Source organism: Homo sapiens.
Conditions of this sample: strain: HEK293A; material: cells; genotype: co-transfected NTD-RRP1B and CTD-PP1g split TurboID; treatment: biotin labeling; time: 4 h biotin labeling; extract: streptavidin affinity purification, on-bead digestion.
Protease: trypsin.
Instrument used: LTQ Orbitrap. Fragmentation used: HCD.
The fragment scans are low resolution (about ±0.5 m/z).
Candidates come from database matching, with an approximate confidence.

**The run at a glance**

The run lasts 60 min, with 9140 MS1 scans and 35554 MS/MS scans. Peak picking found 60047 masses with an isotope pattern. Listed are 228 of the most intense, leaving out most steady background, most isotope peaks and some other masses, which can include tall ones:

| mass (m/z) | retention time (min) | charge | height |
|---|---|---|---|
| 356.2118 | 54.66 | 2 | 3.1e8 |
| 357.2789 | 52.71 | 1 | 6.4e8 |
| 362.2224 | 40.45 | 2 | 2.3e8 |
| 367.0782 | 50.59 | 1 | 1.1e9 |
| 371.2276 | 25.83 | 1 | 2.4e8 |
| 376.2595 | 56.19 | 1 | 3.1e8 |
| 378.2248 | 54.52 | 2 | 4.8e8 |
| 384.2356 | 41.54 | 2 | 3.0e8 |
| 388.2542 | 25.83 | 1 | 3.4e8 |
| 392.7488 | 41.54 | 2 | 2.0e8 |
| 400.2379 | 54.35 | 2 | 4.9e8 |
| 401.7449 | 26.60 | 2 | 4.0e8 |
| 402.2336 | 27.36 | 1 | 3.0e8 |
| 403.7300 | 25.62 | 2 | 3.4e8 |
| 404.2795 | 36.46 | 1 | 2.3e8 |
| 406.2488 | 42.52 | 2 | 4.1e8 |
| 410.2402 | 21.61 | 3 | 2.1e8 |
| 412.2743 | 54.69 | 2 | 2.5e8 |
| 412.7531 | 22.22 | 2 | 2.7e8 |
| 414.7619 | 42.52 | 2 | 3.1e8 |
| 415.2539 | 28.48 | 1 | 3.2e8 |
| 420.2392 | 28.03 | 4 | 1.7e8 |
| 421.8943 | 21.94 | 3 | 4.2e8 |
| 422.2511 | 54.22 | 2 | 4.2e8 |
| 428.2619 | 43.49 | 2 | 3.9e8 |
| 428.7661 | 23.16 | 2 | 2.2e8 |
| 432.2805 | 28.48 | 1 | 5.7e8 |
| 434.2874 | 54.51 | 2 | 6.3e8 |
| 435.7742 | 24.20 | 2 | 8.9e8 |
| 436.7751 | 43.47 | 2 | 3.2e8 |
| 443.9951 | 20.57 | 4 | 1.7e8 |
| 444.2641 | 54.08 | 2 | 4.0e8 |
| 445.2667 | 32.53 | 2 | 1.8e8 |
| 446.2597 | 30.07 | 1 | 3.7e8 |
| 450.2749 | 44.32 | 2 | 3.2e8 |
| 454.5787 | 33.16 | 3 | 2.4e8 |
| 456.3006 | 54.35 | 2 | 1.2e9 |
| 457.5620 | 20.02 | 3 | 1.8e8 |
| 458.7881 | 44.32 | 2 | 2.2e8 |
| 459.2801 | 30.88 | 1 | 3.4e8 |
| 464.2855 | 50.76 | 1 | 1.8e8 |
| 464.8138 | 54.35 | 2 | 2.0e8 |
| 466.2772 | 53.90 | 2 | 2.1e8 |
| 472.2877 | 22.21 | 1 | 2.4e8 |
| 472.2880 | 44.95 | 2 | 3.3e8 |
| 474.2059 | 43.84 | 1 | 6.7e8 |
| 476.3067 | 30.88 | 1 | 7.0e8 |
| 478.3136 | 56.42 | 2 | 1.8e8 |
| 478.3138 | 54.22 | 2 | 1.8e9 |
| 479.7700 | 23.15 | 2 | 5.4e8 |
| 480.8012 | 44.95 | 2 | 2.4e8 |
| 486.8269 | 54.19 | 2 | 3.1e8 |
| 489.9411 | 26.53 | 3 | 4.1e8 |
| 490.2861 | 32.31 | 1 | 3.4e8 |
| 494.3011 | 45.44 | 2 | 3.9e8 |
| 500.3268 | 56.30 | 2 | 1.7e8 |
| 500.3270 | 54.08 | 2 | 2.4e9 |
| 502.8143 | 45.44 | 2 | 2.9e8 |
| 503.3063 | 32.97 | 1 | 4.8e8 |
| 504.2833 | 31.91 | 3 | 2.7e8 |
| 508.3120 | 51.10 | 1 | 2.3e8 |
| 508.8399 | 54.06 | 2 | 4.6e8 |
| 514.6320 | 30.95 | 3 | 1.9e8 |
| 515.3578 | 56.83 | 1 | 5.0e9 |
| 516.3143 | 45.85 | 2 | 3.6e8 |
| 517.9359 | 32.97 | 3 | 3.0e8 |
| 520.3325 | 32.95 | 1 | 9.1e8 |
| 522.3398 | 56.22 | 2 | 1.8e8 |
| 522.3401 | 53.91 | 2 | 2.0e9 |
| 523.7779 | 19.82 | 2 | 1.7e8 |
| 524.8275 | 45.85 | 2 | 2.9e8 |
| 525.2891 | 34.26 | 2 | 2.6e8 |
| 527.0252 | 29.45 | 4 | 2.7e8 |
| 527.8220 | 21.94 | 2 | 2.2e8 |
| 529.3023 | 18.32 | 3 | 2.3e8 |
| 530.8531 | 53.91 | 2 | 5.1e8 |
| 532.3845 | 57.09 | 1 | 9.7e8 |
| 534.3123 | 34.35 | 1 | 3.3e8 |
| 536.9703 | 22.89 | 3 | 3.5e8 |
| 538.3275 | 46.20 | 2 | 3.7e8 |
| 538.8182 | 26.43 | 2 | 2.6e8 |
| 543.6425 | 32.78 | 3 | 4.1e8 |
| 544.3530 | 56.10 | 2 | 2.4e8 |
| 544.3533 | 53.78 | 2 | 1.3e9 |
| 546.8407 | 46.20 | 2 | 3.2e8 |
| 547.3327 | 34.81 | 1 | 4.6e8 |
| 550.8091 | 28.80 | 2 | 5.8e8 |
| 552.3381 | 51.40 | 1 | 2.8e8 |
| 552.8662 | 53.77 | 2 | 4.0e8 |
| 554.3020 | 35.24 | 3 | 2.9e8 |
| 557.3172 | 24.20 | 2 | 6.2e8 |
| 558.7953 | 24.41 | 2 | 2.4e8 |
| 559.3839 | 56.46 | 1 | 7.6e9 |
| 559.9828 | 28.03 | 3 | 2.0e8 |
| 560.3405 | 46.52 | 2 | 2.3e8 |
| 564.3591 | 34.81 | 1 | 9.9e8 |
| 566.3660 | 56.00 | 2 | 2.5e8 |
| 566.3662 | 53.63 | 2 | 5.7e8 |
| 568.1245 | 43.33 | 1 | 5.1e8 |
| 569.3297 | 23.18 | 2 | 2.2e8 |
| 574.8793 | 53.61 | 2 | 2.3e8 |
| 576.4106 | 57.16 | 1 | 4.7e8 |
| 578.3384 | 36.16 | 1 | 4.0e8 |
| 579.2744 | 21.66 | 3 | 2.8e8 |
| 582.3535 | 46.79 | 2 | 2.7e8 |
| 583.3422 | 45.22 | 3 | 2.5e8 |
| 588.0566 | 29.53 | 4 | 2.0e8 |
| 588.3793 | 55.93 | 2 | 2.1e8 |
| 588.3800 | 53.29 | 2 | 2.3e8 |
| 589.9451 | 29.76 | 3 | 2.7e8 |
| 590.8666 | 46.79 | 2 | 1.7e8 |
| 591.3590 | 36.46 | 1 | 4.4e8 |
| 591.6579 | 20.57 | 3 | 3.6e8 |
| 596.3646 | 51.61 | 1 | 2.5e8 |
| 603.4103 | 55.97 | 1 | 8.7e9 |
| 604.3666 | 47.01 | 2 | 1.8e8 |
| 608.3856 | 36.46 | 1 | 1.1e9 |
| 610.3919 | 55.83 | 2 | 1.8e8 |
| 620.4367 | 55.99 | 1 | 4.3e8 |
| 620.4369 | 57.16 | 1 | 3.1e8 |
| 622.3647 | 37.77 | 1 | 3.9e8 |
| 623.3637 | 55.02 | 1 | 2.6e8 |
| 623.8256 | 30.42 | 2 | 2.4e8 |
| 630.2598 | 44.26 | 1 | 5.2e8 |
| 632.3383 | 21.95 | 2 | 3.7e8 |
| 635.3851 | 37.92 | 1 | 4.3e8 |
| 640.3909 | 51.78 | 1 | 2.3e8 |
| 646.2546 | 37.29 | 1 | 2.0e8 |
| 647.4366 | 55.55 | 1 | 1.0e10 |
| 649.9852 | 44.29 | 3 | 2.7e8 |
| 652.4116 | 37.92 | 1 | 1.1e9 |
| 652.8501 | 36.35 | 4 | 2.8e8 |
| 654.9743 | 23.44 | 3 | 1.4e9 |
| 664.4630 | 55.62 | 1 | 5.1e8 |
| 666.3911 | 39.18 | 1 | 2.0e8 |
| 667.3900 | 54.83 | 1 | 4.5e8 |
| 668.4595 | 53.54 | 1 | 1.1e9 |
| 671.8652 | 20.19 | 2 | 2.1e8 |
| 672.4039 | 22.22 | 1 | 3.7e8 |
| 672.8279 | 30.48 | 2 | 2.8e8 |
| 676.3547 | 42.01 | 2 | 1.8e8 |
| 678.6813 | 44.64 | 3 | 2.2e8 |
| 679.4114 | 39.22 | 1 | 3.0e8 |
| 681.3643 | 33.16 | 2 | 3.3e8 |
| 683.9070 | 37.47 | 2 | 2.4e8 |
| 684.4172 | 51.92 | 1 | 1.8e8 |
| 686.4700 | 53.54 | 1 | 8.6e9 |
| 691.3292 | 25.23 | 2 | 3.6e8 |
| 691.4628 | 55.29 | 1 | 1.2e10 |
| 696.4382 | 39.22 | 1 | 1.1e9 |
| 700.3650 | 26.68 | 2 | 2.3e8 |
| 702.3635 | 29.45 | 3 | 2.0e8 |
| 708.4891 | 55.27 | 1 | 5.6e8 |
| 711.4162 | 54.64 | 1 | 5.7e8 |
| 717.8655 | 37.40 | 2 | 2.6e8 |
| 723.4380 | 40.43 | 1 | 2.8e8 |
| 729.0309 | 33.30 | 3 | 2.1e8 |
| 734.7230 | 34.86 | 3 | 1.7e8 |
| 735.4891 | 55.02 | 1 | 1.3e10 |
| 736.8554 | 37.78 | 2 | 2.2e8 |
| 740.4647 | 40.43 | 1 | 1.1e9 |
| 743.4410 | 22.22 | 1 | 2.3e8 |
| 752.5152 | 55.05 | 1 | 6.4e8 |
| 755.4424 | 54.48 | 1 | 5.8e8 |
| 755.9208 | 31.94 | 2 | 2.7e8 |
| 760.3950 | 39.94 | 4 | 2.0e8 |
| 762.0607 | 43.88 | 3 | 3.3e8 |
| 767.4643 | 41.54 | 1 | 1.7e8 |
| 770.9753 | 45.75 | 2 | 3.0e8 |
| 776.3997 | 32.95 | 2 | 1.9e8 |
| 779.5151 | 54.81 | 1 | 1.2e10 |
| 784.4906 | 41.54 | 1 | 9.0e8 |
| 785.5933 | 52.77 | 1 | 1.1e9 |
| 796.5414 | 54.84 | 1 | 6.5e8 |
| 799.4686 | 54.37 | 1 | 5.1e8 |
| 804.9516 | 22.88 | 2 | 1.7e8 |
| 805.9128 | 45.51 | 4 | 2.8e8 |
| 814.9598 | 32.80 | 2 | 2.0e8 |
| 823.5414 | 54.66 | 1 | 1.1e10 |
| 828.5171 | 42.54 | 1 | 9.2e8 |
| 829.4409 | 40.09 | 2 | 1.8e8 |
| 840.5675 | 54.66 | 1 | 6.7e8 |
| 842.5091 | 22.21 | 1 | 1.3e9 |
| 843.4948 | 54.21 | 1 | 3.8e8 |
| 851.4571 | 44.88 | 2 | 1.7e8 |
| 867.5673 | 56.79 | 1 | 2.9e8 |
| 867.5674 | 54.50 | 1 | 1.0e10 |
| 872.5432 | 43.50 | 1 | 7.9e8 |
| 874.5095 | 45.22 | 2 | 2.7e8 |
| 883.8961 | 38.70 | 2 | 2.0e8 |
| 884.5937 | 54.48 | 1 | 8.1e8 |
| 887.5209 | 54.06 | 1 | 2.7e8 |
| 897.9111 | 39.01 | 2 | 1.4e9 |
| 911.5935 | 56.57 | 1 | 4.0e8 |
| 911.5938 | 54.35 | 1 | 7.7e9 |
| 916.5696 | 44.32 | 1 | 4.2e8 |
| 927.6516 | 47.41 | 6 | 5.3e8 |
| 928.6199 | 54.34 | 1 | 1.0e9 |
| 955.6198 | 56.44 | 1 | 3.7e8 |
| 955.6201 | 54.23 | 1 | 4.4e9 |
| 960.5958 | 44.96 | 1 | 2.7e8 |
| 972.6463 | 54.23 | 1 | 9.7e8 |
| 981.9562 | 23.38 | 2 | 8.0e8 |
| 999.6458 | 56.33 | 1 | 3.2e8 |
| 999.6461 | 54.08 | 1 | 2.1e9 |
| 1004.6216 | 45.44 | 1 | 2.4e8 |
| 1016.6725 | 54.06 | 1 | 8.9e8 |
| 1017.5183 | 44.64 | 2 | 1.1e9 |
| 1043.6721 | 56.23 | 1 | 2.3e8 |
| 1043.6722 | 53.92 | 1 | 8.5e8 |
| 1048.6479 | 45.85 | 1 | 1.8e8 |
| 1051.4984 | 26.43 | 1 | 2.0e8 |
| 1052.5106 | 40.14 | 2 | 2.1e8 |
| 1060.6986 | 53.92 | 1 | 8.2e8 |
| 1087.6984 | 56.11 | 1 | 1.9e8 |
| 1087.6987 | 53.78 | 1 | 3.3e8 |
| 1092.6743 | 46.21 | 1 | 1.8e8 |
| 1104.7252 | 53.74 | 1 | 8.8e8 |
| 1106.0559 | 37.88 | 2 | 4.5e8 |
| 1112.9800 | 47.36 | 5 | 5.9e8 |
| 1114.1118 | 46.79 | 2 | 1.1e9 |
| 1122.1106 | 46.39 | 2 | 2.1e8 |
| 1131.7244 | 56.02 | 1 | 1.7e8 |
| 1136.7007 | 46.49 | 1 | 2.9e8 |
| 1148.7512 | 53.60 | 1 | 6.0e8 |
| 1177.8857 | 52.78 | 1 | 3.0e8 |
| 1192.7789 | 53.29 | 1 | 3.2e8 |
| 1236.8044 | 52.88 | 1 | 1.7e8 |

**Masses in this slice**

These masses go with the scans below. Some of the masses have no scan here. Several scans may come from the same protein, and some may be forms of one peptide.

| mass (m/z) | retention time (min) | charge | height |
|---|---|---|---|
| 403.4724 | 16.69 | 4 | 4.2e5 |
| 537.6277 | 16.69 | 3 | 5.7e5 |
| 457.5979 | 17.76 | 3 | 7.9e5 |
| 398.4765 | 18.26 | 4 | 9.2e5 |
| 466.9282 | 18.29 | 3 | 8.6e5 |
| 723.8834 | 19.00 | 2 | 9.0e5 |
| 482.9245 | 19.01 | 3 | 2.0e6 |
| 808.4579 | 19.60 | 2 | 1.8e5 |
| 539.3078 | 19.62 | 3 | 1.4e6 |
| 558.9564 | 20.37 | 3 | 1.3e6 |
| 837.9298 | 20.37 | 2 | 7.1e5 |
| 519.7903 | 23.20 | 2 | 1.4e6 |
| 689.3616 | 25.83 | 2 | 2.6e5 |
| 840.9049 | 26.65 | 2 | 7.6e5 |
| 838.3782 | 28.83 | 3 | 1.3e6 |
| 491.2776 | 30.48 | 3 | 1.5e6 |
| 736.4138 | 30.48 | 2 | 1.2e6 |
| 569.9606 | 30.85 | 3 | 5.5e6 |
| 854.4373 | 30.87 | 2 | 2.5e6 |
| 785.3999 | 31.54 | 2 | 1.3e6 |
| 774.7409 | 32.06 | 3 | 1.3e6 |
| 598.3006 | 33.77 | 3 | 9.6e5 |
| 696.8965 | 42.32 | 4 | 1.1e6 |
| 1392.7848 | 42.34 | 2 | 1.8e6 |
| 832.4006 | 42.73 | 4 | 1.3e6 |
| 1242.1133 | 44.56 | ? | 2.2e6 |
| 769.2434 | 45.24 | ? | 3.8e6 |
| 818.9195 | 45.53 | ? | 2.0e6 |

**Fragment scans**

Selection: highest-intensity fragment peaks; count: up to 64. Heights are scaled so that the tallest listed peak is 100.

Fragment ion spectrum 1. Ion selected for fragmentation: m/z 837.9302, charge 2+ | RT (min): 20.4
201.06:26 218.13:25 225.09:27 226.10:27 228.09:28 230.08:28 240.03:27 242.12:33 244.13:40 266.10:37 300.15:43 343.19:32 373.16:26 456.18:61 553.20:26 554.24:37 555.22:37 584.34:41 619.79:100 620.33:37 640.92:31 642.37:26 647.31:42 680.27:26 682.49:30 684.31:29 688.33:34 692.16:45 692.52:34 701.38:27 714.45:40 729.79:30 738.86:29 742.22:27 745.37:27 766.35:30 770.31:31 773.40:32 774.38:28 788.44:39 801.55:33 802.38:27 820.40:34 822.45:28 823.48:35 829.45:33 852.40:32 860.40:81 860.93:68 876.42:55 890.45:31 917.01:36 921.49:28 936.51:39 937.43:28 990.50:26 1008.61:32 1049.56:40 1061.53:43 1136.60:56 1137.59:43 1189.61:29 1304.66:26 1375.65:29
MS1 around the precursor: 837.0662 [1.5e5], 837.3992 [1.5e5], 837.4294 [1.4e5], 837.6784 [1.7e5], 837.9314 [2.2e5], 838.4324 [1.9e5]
Putative peptide: SVLADQGKSFATASHR (99%)
Protein: Bcl-2-associated transcription factor 1 (BCLAF1, Q9NYF8)
Fragment ions:
642.37 y6
876.42 y8
1061.53 y10
1189.61 y11
1304.66 y12
1375.65 y13
688.33 y13^2
745.37 y14^2
300.15 b3
682.49 b14^2
553.20 y5-H2O or b11^2

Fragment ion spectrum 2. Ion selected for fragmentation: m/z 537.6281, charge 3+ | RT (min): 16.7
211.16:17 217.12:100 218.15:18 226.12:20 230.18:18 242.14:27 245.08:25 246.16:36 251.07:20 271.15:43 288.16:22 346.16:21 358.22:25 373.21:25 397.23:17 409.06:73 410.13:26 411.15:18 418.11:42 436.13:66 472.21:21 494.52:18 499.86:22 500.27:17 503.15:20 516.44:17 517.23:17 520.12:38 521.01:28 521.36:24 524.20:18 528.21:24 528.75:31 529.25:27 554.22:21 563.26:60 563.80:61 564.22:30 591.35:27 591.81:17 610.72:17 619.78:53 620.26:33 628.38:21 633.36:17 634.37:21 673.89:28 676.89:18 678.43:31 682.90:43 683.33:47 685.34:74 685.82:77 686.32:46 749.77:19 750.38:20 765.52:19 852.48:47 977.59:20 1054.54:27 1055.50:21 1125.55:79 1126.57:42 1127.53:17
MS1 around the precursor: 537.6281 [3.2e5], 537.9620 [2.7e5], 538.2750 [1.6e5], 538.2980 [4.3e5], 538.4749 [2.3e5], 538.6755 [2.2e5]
Putative peptide: IKMIASDSHRPEVK (99%)
Protein: Bcl-2-associated transcription factor 1 (BCLAF1, Q9NYF8)
Fragment ions:
246.16 y2
472.21 y4
628.38 y5
765.52 y6
852.48 y7
1054.54 y9
528.21 y9^2
1125.55 y10
563.26 y10^2
619.78 y11^2
685.82 y12^2
749.77 y13^2
242.14 b2
373.21 b3
683.33 b12^2
358.22 y3-NH3
1055.50 y9+i
1126.57 y10+i

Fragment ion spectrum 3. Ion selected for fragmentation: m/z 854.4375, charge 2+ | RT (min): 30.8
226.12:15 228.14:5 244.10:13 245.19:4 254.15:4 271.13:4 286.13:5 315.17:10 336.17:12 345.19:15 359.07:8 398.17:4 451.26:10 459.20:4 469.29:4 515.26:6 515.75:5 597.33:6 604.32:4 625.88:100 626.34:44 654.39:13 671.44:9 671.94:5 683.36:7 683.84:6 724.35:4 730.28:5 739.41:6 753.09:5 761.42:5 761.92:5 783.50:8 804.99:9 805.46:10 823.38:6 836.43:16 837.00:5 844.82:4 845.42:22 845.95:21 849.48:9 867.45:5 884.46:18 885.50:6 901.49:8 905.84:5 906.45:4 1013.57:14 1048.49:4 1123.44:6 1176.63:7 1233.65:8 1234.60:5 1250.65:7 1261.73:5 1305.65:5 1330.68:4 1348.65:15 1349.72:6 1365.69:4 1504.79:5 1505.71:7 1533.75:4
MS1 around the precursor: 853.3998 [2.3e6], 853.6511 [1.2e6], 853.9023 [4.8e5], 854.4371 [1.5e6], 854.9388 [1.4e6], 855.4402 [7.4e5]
Putative peptide: VSGVDGYETEGIRGLR (99%)
Protein: DNA replication licensing factor MCM6 (MCM6, Q14566)
Fragment ions:
345.19 y3
671.44 y6
901.49 y8
451.26 y8^2
515.75 y9^2
1250.65 y11
625.88 y11^2
1365.69 y12
683.36 y12^2
761.42 y14^2
804.99 y15^2
244.10 b3
515.26 b6
1533.75 b15
271.13 y2-NH3
654.39 y6-NH3
783.50 y7-NH3
884.46 y8-NH3
1013.57 y9-NH3
1176.63 y10-NH3
1233.65 y11-NH3
1348.65 y12-NH3
1504.79 y14-NH3
226.12 b3-H2O
315.17 a4
1505.71 a15
845.42 p-H2O^2
885.50 y8-NH3+i
1234.60 y11-NH3+i
1349.72 y12-NH3+i

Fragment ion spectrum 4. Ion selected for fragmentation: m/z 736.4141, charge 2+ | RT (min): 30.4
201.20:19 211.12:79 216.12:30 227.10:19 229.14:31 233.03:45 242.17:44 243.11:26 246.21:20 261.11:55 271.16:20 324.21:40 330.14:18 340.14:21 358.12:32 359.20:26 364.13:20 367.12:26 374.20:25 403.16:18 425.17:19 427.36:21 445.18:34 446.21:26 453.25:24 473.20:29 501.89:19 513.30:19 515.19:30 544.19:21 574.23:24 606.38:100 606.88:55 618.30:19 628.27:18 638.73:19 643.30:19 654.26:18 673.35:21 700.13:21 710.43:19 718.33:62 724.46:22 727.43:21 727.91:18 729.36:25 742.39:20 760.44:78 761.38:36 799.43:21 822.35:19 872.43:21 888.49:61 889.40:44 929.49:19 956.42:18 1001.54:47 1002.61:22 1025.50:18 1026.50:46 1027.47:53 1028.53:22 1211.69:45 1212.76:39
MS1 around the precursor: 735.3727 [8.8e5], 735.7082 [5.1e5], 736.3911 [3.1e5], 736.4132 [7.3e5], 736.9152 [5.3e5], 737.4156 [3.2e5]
Putative peptide: EMPLLKSEVAAGVK (99%)
Protein: Exosome complex component 10 (EXOSC10, Q01780)
Fragment ions:
246.21 y2
374.20 y4
445.18 y5
544.19 y6
673.35 y7
760.44 y8
888.49 y9
1001.54 y10
1211.69 y12
606.38 y12^2
261.11 b2
358.12 b3
799.43 b7
1027.47 b9
229.14 y2-NH3
742.39 y8-H2O
340.14 b3-H2O
453.25 b4-H2O
233.03 a2
330.14 a3
727.43 p-H2O^2
761.38 y8+i
889.40 y9+i
1002.61 y10+i
1028.53 b9+i
1212.76 y12+i

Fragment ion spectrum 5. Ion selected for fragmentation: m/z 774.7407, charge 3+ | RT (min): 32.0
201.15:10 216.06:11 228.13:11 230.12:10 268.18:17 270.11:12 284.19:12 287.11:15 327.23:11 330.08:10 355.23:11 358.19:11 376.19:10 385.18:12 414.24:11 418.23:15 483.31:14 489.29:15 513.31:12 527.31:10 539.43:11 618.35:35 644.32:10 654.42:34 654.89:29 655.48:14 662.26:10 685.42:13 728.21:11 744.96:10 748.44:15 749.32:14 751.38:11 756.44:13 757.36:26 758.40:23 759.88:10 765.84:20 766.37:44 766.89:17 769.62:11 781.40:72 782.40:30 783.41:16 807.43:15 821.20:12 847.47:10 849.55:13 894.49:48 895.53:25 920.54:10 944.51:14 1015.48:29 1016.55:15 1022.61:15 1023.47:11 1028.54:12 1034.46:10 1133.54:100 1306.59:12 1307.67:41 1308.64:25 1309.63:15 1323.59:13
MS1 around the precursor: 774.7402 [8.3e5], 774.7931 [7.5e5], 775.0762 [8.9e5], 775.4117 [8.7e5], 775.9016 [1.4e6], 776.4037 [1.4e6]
Putative peptide: APVSQAAKFDPSTKIYEISNR (99%)
Protein: Exosome complex component 10 (EXOSC10, Q01780)
Fragment ions:
376.19 y3
489.29 y4
618.35 y5
781.40 y6
894.49 y7
1022.61 y8
1307.67 y11
654.42 y11^2
849.55 y14^2
920.54 y16^2
751.38 y20^3
268.18 b3
355.23 b4
483.31 b5
1015.48 b10
358.19 y3-H2O
327.23 a4
782.40 y6+i
895.53 y7+i
1016.55 b10+i
1023.47 y8+i
1308.64 y11+i

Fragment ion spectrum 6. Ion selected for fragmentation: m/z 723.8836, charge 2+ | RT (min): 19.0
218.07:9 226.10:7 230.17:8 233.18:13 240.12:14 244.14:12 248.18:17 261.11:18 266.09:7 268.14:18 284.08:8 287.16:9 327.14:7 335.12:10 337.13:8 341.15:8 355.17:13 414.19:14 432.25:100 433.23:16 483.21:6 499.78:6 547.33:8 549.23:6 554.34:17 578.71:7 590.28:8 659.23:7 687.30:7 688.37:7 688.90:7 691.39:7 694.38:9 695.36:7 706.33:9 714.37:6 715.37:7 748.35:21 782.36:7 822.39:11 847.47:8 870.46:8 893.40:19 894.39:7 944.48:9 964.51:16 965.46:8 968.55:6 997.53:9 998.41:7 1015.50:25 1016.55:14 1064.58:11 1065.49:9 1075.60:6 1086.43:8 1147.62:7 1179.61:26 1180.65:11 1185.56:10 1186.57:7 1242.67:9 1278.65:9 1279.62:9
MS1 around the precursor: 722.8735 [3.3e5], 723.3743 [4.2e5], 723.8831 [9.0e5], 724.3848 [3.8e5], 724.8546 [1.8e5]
Against scan 5, this peptide measures about 875.45 Da lighter. The peaks in common include scan 5's b3, b4, b5 and b10. Moved by the same mass: that scan's y11 to 432.25 (y4 here).
Putative peptide: APVSQAAKFDPSTK (99%)
Protein: Exosome complex component 10 (EXOSC10, Q01780)
Fragment ions:
248.18 y2
335.12 y3
432.25 y4
547.33 y5
694.38 y6
822.39 y7
893.40 y8
964.51 y9
1179.61 y11
590.28 y11^2
1278.65 y12
268.14 b3
355.17 b4
483.21 b5
554.34 b6
1015.50 b10
230.17 y2-H2O
414.19 y4-H2O
1075.60 y10-NH3
337.13 b4-H2O
997.53 b10-H2O
240.12 a3
327.14 a4
433.23 y4+i
894.39 y8+i
965.46 y9+i
1016.55 b10+i
1180.65 y11+i

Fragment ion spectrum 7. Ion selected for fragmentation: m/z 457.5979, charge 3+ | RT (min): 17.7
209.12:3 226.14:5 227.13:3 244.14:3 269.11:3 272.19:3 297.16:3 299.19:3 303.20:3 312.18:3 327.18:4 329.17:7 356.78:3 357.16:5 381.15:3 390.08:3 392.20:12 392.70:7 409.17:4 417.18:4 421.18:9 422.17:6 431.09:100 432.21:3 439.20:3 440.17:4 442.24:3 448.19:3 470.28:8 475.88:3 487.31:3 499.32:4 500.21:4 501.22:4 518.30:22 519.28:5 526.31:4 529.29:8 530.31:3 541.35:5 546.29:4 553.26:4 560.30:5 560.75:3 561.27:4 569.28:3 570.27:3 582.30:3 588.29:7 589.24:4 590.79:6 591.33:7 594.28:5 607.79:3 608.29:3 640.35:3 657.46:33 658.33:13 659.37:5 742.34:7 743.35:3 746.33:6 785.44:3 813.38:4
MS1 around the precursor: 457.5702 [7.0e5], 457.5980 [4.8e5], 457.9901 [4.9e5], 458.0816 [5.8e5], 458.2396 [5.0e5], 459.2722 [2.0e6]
Putative peptide: KYEPPVPTRVGK (25%)
Fragment ions:
303.20 y3
560.30 y5
657.46 y6
421.18 b3
518.30 b4
519.28 b4+i
658.33 y6+i

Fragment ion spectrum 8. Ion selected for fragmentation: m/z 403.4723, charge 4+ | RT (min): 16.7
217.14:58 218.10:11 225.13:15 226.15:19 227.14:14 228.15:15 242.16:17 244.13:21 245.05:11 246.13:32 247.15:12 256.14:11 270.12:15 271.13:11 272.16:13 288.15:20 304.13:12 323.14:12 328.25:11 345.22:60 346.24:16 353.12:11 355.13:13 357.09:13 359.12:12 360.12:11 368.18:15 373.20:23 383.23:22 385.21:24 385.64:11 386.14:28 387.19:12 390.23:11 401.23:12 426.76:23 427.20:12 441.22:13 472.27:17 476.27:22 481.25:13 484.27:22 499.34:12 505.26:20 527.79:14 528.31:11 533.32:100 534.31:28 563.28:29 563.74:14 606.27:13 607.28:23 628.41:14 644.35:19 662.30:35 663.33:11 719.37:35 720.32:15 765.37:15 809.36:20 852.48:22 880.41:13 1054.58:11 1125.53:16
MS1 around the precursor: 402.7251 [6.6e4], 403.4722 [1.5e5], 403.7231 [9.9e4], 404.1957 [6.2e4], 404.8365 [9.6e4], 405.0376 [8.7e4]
Same neutral mass as scan 2, at another charge and at about the same time. The peaks in common include scan 2's y4, y5, y6, y7, y9, y9^2, y10 and y10^2.
Putative peptide: IKMIASDSHRPEVK (99%)
Protein: Bcl-2-associated transcription factor 1 (BCLAF1, Q9NYF8)
Fragment ions:
246.13 y2
472.27 y4
628.41 y5
765.37 y6
383.23 y6^2
852.48 y7
426.76 y7^2
484.27 y8^2
1054.58 y9
527.79 y9^2
1125.53 y10
563.28 y10^2
242.16 b2
373.20 b3
644.35 b6
228.15 y2-H2O
225.13 b2-NH3
345.22 a3

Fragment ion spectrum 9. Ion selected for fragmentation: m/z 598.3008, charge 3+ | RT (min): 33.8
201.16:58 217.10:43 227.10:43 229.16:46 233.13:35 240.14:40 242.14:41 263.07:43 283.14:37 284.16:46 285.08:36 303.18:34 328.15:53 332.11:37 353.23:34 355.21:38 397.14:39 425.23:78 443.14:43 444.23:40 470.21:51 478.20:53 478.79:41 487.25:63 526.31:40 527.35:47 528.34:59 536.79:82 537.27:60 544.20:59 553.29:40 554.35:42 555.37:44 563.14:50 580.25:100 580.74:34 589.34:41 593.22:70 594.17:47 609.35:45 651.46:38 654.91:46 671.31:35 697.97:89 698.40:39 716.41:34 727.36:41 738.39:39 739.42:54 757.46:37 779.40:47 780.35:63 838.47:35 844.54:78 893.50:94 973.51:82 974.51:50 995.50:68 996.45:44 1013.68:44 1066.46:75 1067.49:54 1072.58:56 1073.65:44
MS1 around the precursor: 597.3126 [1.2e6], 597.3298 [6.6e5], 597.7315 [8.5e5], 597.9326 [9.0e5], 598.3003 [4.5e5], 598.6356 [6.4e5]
Putative peptide: ESEDFIVEQYKHLR (99%)
Protein: DNA replication licensing factor MCM6 (MCM6, Q14566)
Fragment ions:
425.23 y3
553.29 y4
716.41 y5
844.54 y6
973.51 y7
487.25 y7^2
1072.58 y8
536.79 y8^2
593.22 y9^2
217.10 b2
974.51 y7+i
1073.65 y8+i

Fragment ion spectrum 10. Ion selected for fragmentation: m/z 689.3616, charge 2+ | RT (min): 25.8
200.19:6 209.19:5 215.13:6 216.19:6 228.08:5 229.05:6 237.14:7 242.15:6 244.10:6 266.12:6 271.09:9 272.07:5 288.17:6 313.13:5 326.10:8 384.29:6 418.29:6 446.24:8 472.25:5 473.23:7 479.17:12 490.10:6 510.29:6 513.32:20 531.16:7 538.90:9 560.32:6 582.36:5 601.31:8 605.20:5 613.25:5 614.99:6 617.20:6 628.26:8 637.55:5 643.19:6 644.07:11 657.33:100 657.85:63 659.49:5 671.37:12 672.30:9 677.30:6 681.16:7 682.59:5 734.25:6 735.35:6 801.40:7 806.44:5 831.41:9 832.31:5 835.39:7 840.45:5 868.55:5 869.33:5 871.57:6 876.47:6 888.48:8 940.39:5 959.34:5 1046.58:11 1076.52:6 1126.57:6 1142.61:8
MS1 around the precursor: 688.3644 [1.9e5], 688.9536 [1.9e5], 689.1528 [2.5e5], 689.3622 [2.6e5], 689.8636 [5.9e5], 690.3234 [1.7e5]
Putative peptide: not identified

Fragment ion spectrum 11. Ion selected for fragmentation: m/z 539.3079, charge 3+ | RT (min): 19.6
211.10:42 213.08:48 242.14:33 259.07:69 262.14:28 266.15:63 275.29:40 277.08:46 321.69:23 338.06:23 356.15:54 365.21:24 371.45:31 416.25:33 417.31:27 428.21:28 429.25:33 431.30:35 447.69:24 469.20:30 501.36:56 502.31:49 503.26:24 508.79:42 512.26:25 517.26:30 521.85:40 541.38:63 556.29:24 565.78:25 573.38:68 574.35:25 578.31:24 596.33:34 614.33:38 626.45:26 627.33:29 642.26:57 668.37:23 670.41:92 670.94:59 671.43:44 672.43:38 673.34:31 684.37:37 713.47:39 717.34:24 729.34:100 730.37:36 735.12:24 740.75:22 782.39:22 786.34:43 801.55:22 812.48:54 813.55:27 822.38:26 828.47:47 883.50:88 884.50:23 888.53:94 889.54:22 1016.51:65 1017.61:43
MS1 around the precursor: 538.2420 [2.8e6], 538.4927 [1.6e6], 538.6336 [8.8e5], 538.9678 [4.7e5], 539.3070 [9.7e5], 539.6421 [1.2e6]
Putative peptide: EM(ox)PLLKSEVAAGVKK (99%)
Protein: Exosome complex component 10 (EXOSC10, Q01780)
Fragment ions:
275.29 y2
431.30 y4
502.31 y5
573.38 y6
801.55 y8
888.53 y9
1016.51 y10
508.79 y10^2
565.78 y11^2
670.41 y13^2
277.08 b2
259.07 b2-H2O
469.20 b4-H2O
556.29 y6-NH3 or y11-H2O^2
735.12 y14-H2O^2 or b14^2
574.35 y6+i
889.54 y9+i
1017.61 y10+i

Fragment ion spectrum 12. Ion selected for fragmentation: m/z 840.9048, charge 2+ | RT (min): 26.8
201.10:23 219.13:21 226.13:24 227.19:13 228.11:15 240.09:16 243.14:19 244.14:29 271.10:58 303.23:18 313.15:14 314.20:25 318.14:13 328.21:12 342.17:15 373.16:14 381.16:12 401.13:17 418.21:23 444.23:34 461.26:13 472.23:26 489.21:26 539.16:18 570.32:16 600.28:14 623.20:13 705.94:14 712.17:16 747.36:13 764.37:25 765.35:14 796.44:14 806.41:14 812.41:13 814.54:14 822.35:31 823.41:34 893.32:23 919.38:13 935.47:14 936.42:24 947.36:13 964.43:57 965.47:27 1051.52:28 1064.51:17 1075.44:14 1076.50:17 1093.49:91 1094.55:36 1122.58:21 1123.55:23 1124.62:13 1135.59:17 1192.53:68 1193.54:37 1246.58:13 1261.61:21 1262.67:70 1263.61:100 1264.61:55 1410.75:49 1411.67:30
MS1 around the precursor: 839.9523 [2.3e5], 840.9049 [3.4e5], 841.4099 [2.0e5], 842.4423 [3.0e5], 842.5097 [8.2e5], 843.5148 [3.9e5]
Putative peptide: GNVFAVEAENREMSK (99%)
Protein: 3'-5' RNA helicase YTHDC2 (YTHDC2, Q9H6S0)
Fragment ions:
764.37 y6
893.32 y7
964.43 y8
1093.49 y9
1192.53 y10
1263.61 y11
1410.75 y12
705.94 y12^2
812.41 y14^2
271.10 b3
418.21 b4
489.21 b5
747.36 y6-NH3
1075.44 y9-H2O
1076.50 y9-NH3
1246.58 y11-NH3
401.13 b4-NH3
472.23 b5-NH3
570.32 b6-H2O
243.14 a3
461.26 a5
765.35 y6+i
965.47 y8+i
1094.55 y9+i
1193.54 y10+i
1264.61 y11+i
1411.67 y12+i

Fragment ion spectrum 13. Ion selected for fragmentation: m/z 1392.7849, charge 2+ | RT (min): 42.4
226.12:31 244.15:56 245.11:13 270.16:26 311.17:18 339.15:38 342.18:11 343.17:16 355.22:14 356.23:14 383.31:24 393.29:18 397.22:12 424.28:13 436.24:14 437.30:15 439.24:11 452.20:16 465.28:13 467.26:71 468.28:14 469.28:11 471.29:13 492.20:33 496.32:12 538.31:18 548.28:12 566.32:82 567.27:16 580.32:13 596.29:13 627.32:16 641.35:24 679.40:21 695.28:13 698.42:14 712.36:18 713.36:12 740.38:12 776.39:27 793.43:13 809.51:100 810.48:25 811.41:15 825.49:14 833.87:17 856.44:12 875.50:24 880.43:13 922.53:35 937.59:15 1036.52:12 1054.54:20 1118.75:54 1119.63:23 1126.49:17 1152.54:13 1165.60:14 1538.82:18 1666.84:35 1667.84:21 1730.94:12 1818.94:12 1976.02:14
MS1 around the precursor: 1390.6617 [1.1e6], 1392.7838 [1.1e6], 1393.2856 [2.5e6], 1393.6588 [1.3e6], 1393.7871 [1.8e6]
Putative peptide: VGILLDEASGVNKNQQPVLPAGLQVPK (99%)
Protein: Exosome complex component 10 (EXOSC10, Q01780)
Fragment ions:
244.15 y2
343.17 y3
471.29 y4
641.35 y6
809.51 y8
922.53 y9
1118.75 y11
1730.94 y16
270.16 b3
383.31 b4
496.32 b5
740.38 b7
811.41 b8
1054.54 b11
1538.82 b15
1666.84 b16
1976.02 b19
226.12 y2-H2O
566.32 y5-H2O
793.43 b8-H2O
880.43 b9-H2O
937.59 b10-H2O
1036.52 b11-H2O
355.22 a4
712.36 y7 or a7
567.27 y5-H2O+i
810.48 y8+i
1119.63 y11+i
1667.84 b16+i

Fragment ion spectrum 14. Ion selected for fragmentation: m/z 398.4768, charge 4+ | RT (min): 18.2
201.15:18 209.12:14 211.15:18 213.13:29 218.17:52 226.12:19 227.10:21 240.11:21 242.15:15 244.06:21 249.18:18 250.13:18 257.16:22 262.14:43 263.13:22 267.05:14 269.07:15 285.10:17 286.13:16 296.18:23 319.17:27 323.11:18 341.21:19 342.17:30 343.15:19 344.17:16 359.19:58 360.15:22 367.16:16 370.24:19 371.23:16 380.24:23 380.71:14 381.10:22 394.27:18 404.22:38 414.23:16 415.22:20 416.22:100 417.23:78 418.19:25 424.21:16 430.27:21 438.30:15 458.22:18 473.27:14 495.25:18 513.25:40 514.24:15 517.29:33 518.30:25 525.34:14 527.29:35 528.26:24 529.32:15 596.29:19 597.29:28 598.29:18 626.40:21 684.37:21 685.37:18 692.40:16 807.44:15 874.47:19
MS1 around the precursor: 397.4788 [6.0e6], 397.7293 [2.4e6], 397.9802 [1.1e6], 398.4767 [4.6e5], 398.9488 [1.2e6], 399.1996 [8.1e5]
Putative peptide: GFGGLTGQIVAALSTAK (50%)
Protein: Proteoglycan 4 (PRG4, Q92954), if the peptide is right
Fragment ions:
218.17 y2
380.71 y8^2
262.14 b3
416.22 b9^2
414.23 b5-H2O
319.17 y3 or b4
394.27 p-H2O^4

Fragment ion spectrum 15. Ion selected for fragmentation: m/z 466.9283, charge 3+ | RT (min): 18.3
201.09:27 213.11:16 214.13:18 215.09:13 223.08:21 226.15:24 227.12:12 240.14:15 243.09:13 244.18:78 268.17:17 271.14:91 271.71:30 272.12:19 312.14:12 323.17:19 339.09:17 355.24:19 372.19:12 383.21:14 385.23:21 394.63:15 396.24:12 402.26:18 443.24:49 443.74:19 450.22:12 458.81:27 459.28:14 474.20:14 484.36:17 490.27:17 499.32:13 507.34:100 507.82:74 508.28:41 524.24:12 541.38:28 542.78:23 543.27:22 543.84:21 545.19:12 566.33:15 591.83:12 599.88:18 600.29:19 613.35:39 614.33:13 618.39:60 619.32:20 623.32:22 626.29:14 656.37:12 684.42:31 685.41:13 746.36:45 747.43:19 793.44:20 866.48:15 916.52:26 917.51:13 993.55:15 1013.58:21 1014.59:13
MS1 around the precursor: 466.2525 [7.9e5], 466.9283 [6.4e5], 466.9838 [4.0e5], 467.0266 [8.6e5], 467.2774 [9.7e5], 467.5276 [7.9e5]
Putative peptide: AELAKETDPLRR (99%)
Protein: DNA polymerase delta catalytic subunit (POLD1, P28340)
Fragment ions:
541.38 y4
271.14 y4^2
656.37 y5
443.74 y7^2
507.82 y8^2
543.27 y9^2
599.88 y10^2
201.09 b2
385.23 b4
372.19 b7^2

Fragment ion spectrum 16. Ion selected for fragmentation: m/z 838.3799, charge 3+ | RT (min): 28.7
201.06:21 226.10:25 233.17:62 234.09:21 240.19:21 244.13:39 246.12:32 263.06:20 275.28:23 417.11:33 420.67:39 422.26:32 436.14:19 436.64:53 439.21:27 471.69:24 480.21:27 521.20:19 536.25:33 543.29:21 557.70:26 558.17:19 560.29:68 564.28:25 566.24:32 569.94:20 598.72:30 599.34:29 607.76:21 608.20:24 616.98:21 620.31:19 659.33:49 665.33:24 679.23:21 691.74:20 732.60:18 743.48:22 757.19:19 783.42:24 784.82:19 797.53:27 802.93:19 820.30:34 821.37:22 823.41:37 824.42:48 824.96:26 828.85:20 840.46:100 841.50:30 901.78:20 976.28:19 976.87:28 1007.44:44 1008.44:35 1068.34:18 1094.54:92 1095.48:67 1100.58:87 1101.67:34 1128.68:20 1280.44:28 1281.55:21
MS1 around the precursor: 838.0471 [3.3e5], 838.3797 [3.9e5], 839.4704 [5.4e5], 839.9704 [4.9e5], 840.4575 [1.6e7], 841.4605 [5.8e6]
Putative peptide: unassigned

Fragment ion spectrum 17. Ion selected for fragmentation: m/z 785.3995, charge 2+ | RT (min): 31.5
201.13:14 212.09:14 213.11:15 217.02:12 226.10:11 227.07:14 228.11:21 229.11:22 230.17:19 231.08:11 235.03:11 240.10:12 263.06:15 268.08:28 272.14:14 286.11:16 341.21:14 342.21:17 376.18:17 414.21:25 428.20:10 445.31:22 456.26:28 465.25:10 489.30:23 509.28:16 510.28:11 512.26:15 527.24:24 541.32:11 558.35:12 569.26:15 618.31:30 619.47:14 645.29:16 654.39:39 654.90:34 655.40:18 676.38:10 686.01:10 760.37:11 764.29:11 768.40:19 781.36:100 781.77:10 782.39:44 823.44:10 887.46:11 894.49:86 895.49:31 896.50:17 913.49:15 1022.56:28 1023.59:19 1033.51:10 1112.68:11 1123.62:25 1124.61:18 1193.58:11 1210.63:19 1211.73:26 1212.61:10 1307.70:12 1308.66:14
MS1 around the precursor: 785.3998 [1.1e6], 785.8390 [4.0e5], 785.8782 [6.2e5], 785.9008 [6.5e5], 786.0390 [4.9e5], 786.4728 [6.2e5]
Compared with scan 5, this peptide measures about 752.42 Da lighter. Recurring here: scan 5's y3, y4, y5, y6, y7, y8, y11 and y11^2. Shifted by that mass: scan 5's b10 to 263.06 (b2 here).
Putative peptide: FDPSTKIYEISNR (99%)
Protein: Exosome complex component 10 (EXOSC10, Q01780)
Fragment ions:
376.18 y3
489.30 y4
618.31 y5
781.36 y6
894.49 y7
1022.56 y8
1123.62 y9
1210.63 y10
1307.70 y11
654.39 y11^2
263.06 b2
676.38 b6
272.14 y2-NH3
1193.58 y10-NH3
342.21 b3-H2O
235.03 a2
619.47 y5+i
895.49 y7+i
1023.59 y8+i
1124.61 y9+i

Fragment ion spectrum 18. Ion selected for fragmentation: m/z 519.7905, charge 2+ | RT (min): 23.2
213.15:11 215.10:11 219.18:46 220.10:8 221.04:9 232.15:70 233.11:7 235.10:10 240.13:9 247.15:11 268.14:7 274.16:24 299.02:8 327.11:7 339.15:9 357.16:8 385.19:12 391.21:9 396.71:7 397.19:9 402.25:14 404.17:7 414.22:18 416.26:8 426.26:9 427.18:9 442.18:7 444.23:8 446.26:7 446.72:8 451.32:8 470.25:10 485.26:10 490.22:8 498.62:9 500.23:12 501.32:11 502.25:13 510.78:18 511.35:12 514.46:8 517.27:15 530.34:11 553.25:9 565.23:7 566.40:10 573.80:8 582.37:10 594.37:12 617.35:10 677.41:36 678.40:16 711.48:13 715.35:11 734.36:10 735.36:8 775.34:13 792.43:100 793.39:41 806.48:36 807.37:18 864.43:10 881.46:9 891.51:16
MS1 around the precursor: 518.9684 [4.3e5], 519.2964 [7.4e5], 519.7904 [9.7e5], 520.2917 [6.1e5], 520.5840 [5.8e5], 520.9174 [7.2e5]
Putative peptide: FVDFQKVR (99%)
Protein: DNA replication licensing factor MCM6 (MCM6, Q14566)
Fragment ions:
274.16 y2
402.25 y3
530.34 y4
677.41 y5
792.43 y6
396.71 y6^2
891.51 y7
446.26 y7^2
247.15 b2
864.43 b7
219.18 a2
510.78 p-H2O^2
678.40 y5+i
793.39 y6+i

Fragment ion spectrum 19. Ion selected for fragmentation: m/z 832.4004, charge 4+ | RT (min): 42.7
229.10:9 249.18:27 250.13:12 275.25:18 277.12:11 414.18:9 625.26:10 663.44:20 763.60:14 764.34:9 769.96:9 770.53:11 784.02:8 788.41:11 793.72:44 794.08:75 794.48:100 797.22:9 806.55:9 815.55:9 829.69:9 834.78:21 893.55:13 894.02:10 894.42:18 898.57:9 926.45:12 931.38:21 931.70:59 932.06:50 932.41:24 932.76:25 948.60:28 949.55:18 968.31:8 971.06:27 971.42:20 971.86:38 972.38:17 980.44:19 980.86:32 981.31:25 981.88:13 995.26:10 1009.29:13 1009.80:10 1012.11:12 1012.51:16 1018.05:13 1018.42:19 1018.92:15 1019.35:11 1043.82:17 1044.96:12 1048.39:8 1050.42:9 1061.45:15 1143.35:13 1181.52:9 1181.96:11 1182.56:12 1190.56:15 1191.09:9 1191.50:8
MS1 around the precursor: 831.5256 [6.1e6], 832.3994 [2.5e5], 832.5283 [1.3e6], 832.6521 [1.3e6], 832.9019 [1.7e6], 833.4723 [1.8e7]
Putative peptide: unassigned

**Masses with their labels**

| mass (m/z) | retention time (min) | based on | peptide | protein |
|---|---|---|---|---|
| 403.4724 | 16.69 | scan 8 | IKMIASDSHRPEVK | BCLAF1 |
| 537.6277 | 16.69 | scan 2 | IKMIASDSHRPEVK | BCLAF1 |
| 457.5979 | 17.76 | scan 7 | KYEPPVPTRVGK (only a guess) | - |
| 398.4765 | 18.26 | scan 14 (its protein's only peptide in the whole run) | GFGGLTGQIVAALSTAK (uncertain) | PRG4, if the peptide is right (rests on one peptide) |
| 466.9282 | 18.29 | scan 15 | AELAKETDPLRR | POLD1 |
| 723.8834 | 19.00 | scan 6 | APVSQAAKFDPSTK | EXOSC10 |
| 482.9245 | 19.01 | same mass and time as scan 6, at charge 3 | APVSQAAKFDPSTK | EXOSC10 |
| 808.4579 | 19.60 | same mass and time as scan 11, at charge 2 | EM(ox)PLLKSEVAAGVKK | EXOSC10 |
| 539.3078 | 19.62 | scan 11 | EM(ox)PLLKSEVAAGVKK | EXOSC10 |
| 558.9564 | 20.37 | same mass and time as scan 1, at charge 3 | SVLADQGKSFATASHR | BCLAF1 |
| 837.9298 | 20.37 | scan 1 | SVLADQGKSFATASHR | BCLAF1 |
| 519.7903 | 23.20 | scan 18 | FVDFQKVR | MCM6 |
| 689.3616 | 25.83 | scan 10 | no label | - |
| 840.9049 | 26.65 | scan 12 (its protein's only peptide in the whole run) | GNVFAVEAENREMSK | YTHDC2 (rests on one peptide) |
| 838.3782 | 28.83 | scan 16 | no label | - |
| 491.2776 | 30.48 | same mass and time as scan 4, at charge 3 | EMPLLKSEVAAGVK | EXOSC10 |
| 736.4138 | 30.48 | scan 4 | EMPLLKSEVAAGVK | EXOSC10 |
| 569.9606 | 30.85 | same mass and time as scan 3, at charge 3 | VSGVDGYETEGIRGLR | MCM6 |
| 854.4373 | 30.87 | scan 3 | VSGVDGYETEGIRGLR | MCM6 |
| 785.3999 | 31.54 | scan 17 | FDPSTKIYEISNR | EXOSC10 |
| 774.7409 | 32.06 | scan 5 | APVSQAAKFDPSTKIYEISNR | EXOSC10 |
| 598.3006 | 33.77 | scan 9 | ESEDFIVEQYKHLR | MCM6 |
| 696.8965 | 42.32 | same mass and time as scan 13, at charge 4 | VGILLDEASGVNKNQQPVLPAGLQVPK | EXOSC10 |
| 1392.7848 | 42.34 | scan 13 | VGILLDEASGVNKNQQPVLPAGLQVPK | EXOSC10 |
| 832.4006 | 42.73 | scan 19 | no label | - |
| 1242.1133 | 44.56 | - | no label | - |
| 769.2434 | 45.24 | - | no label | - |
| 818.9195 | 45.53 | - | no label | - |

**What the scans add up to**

- Scans 1, 2 and 8: 2 peptides of Bcl-2-associated transcription factor 1 (BCLAF1, Q9NYF8). These scans cover residues 414-429 and 535-548 of its 920 residues.
- Scans 3, 9 and 18: 3 peptides of DNA replication licensing factor MCM6 (MCM6, Q14566). These scans cover residues 200-207, 270-285 and 589-602 of its 821 residues.
- Scans 4, 5, 6, 11, 13 and 17: 6 peptides of Exosome complex component 10 (EXOSC10, Q01780). These scans cover residues 124-150, 578-592 and 703-723 of its 885 residues.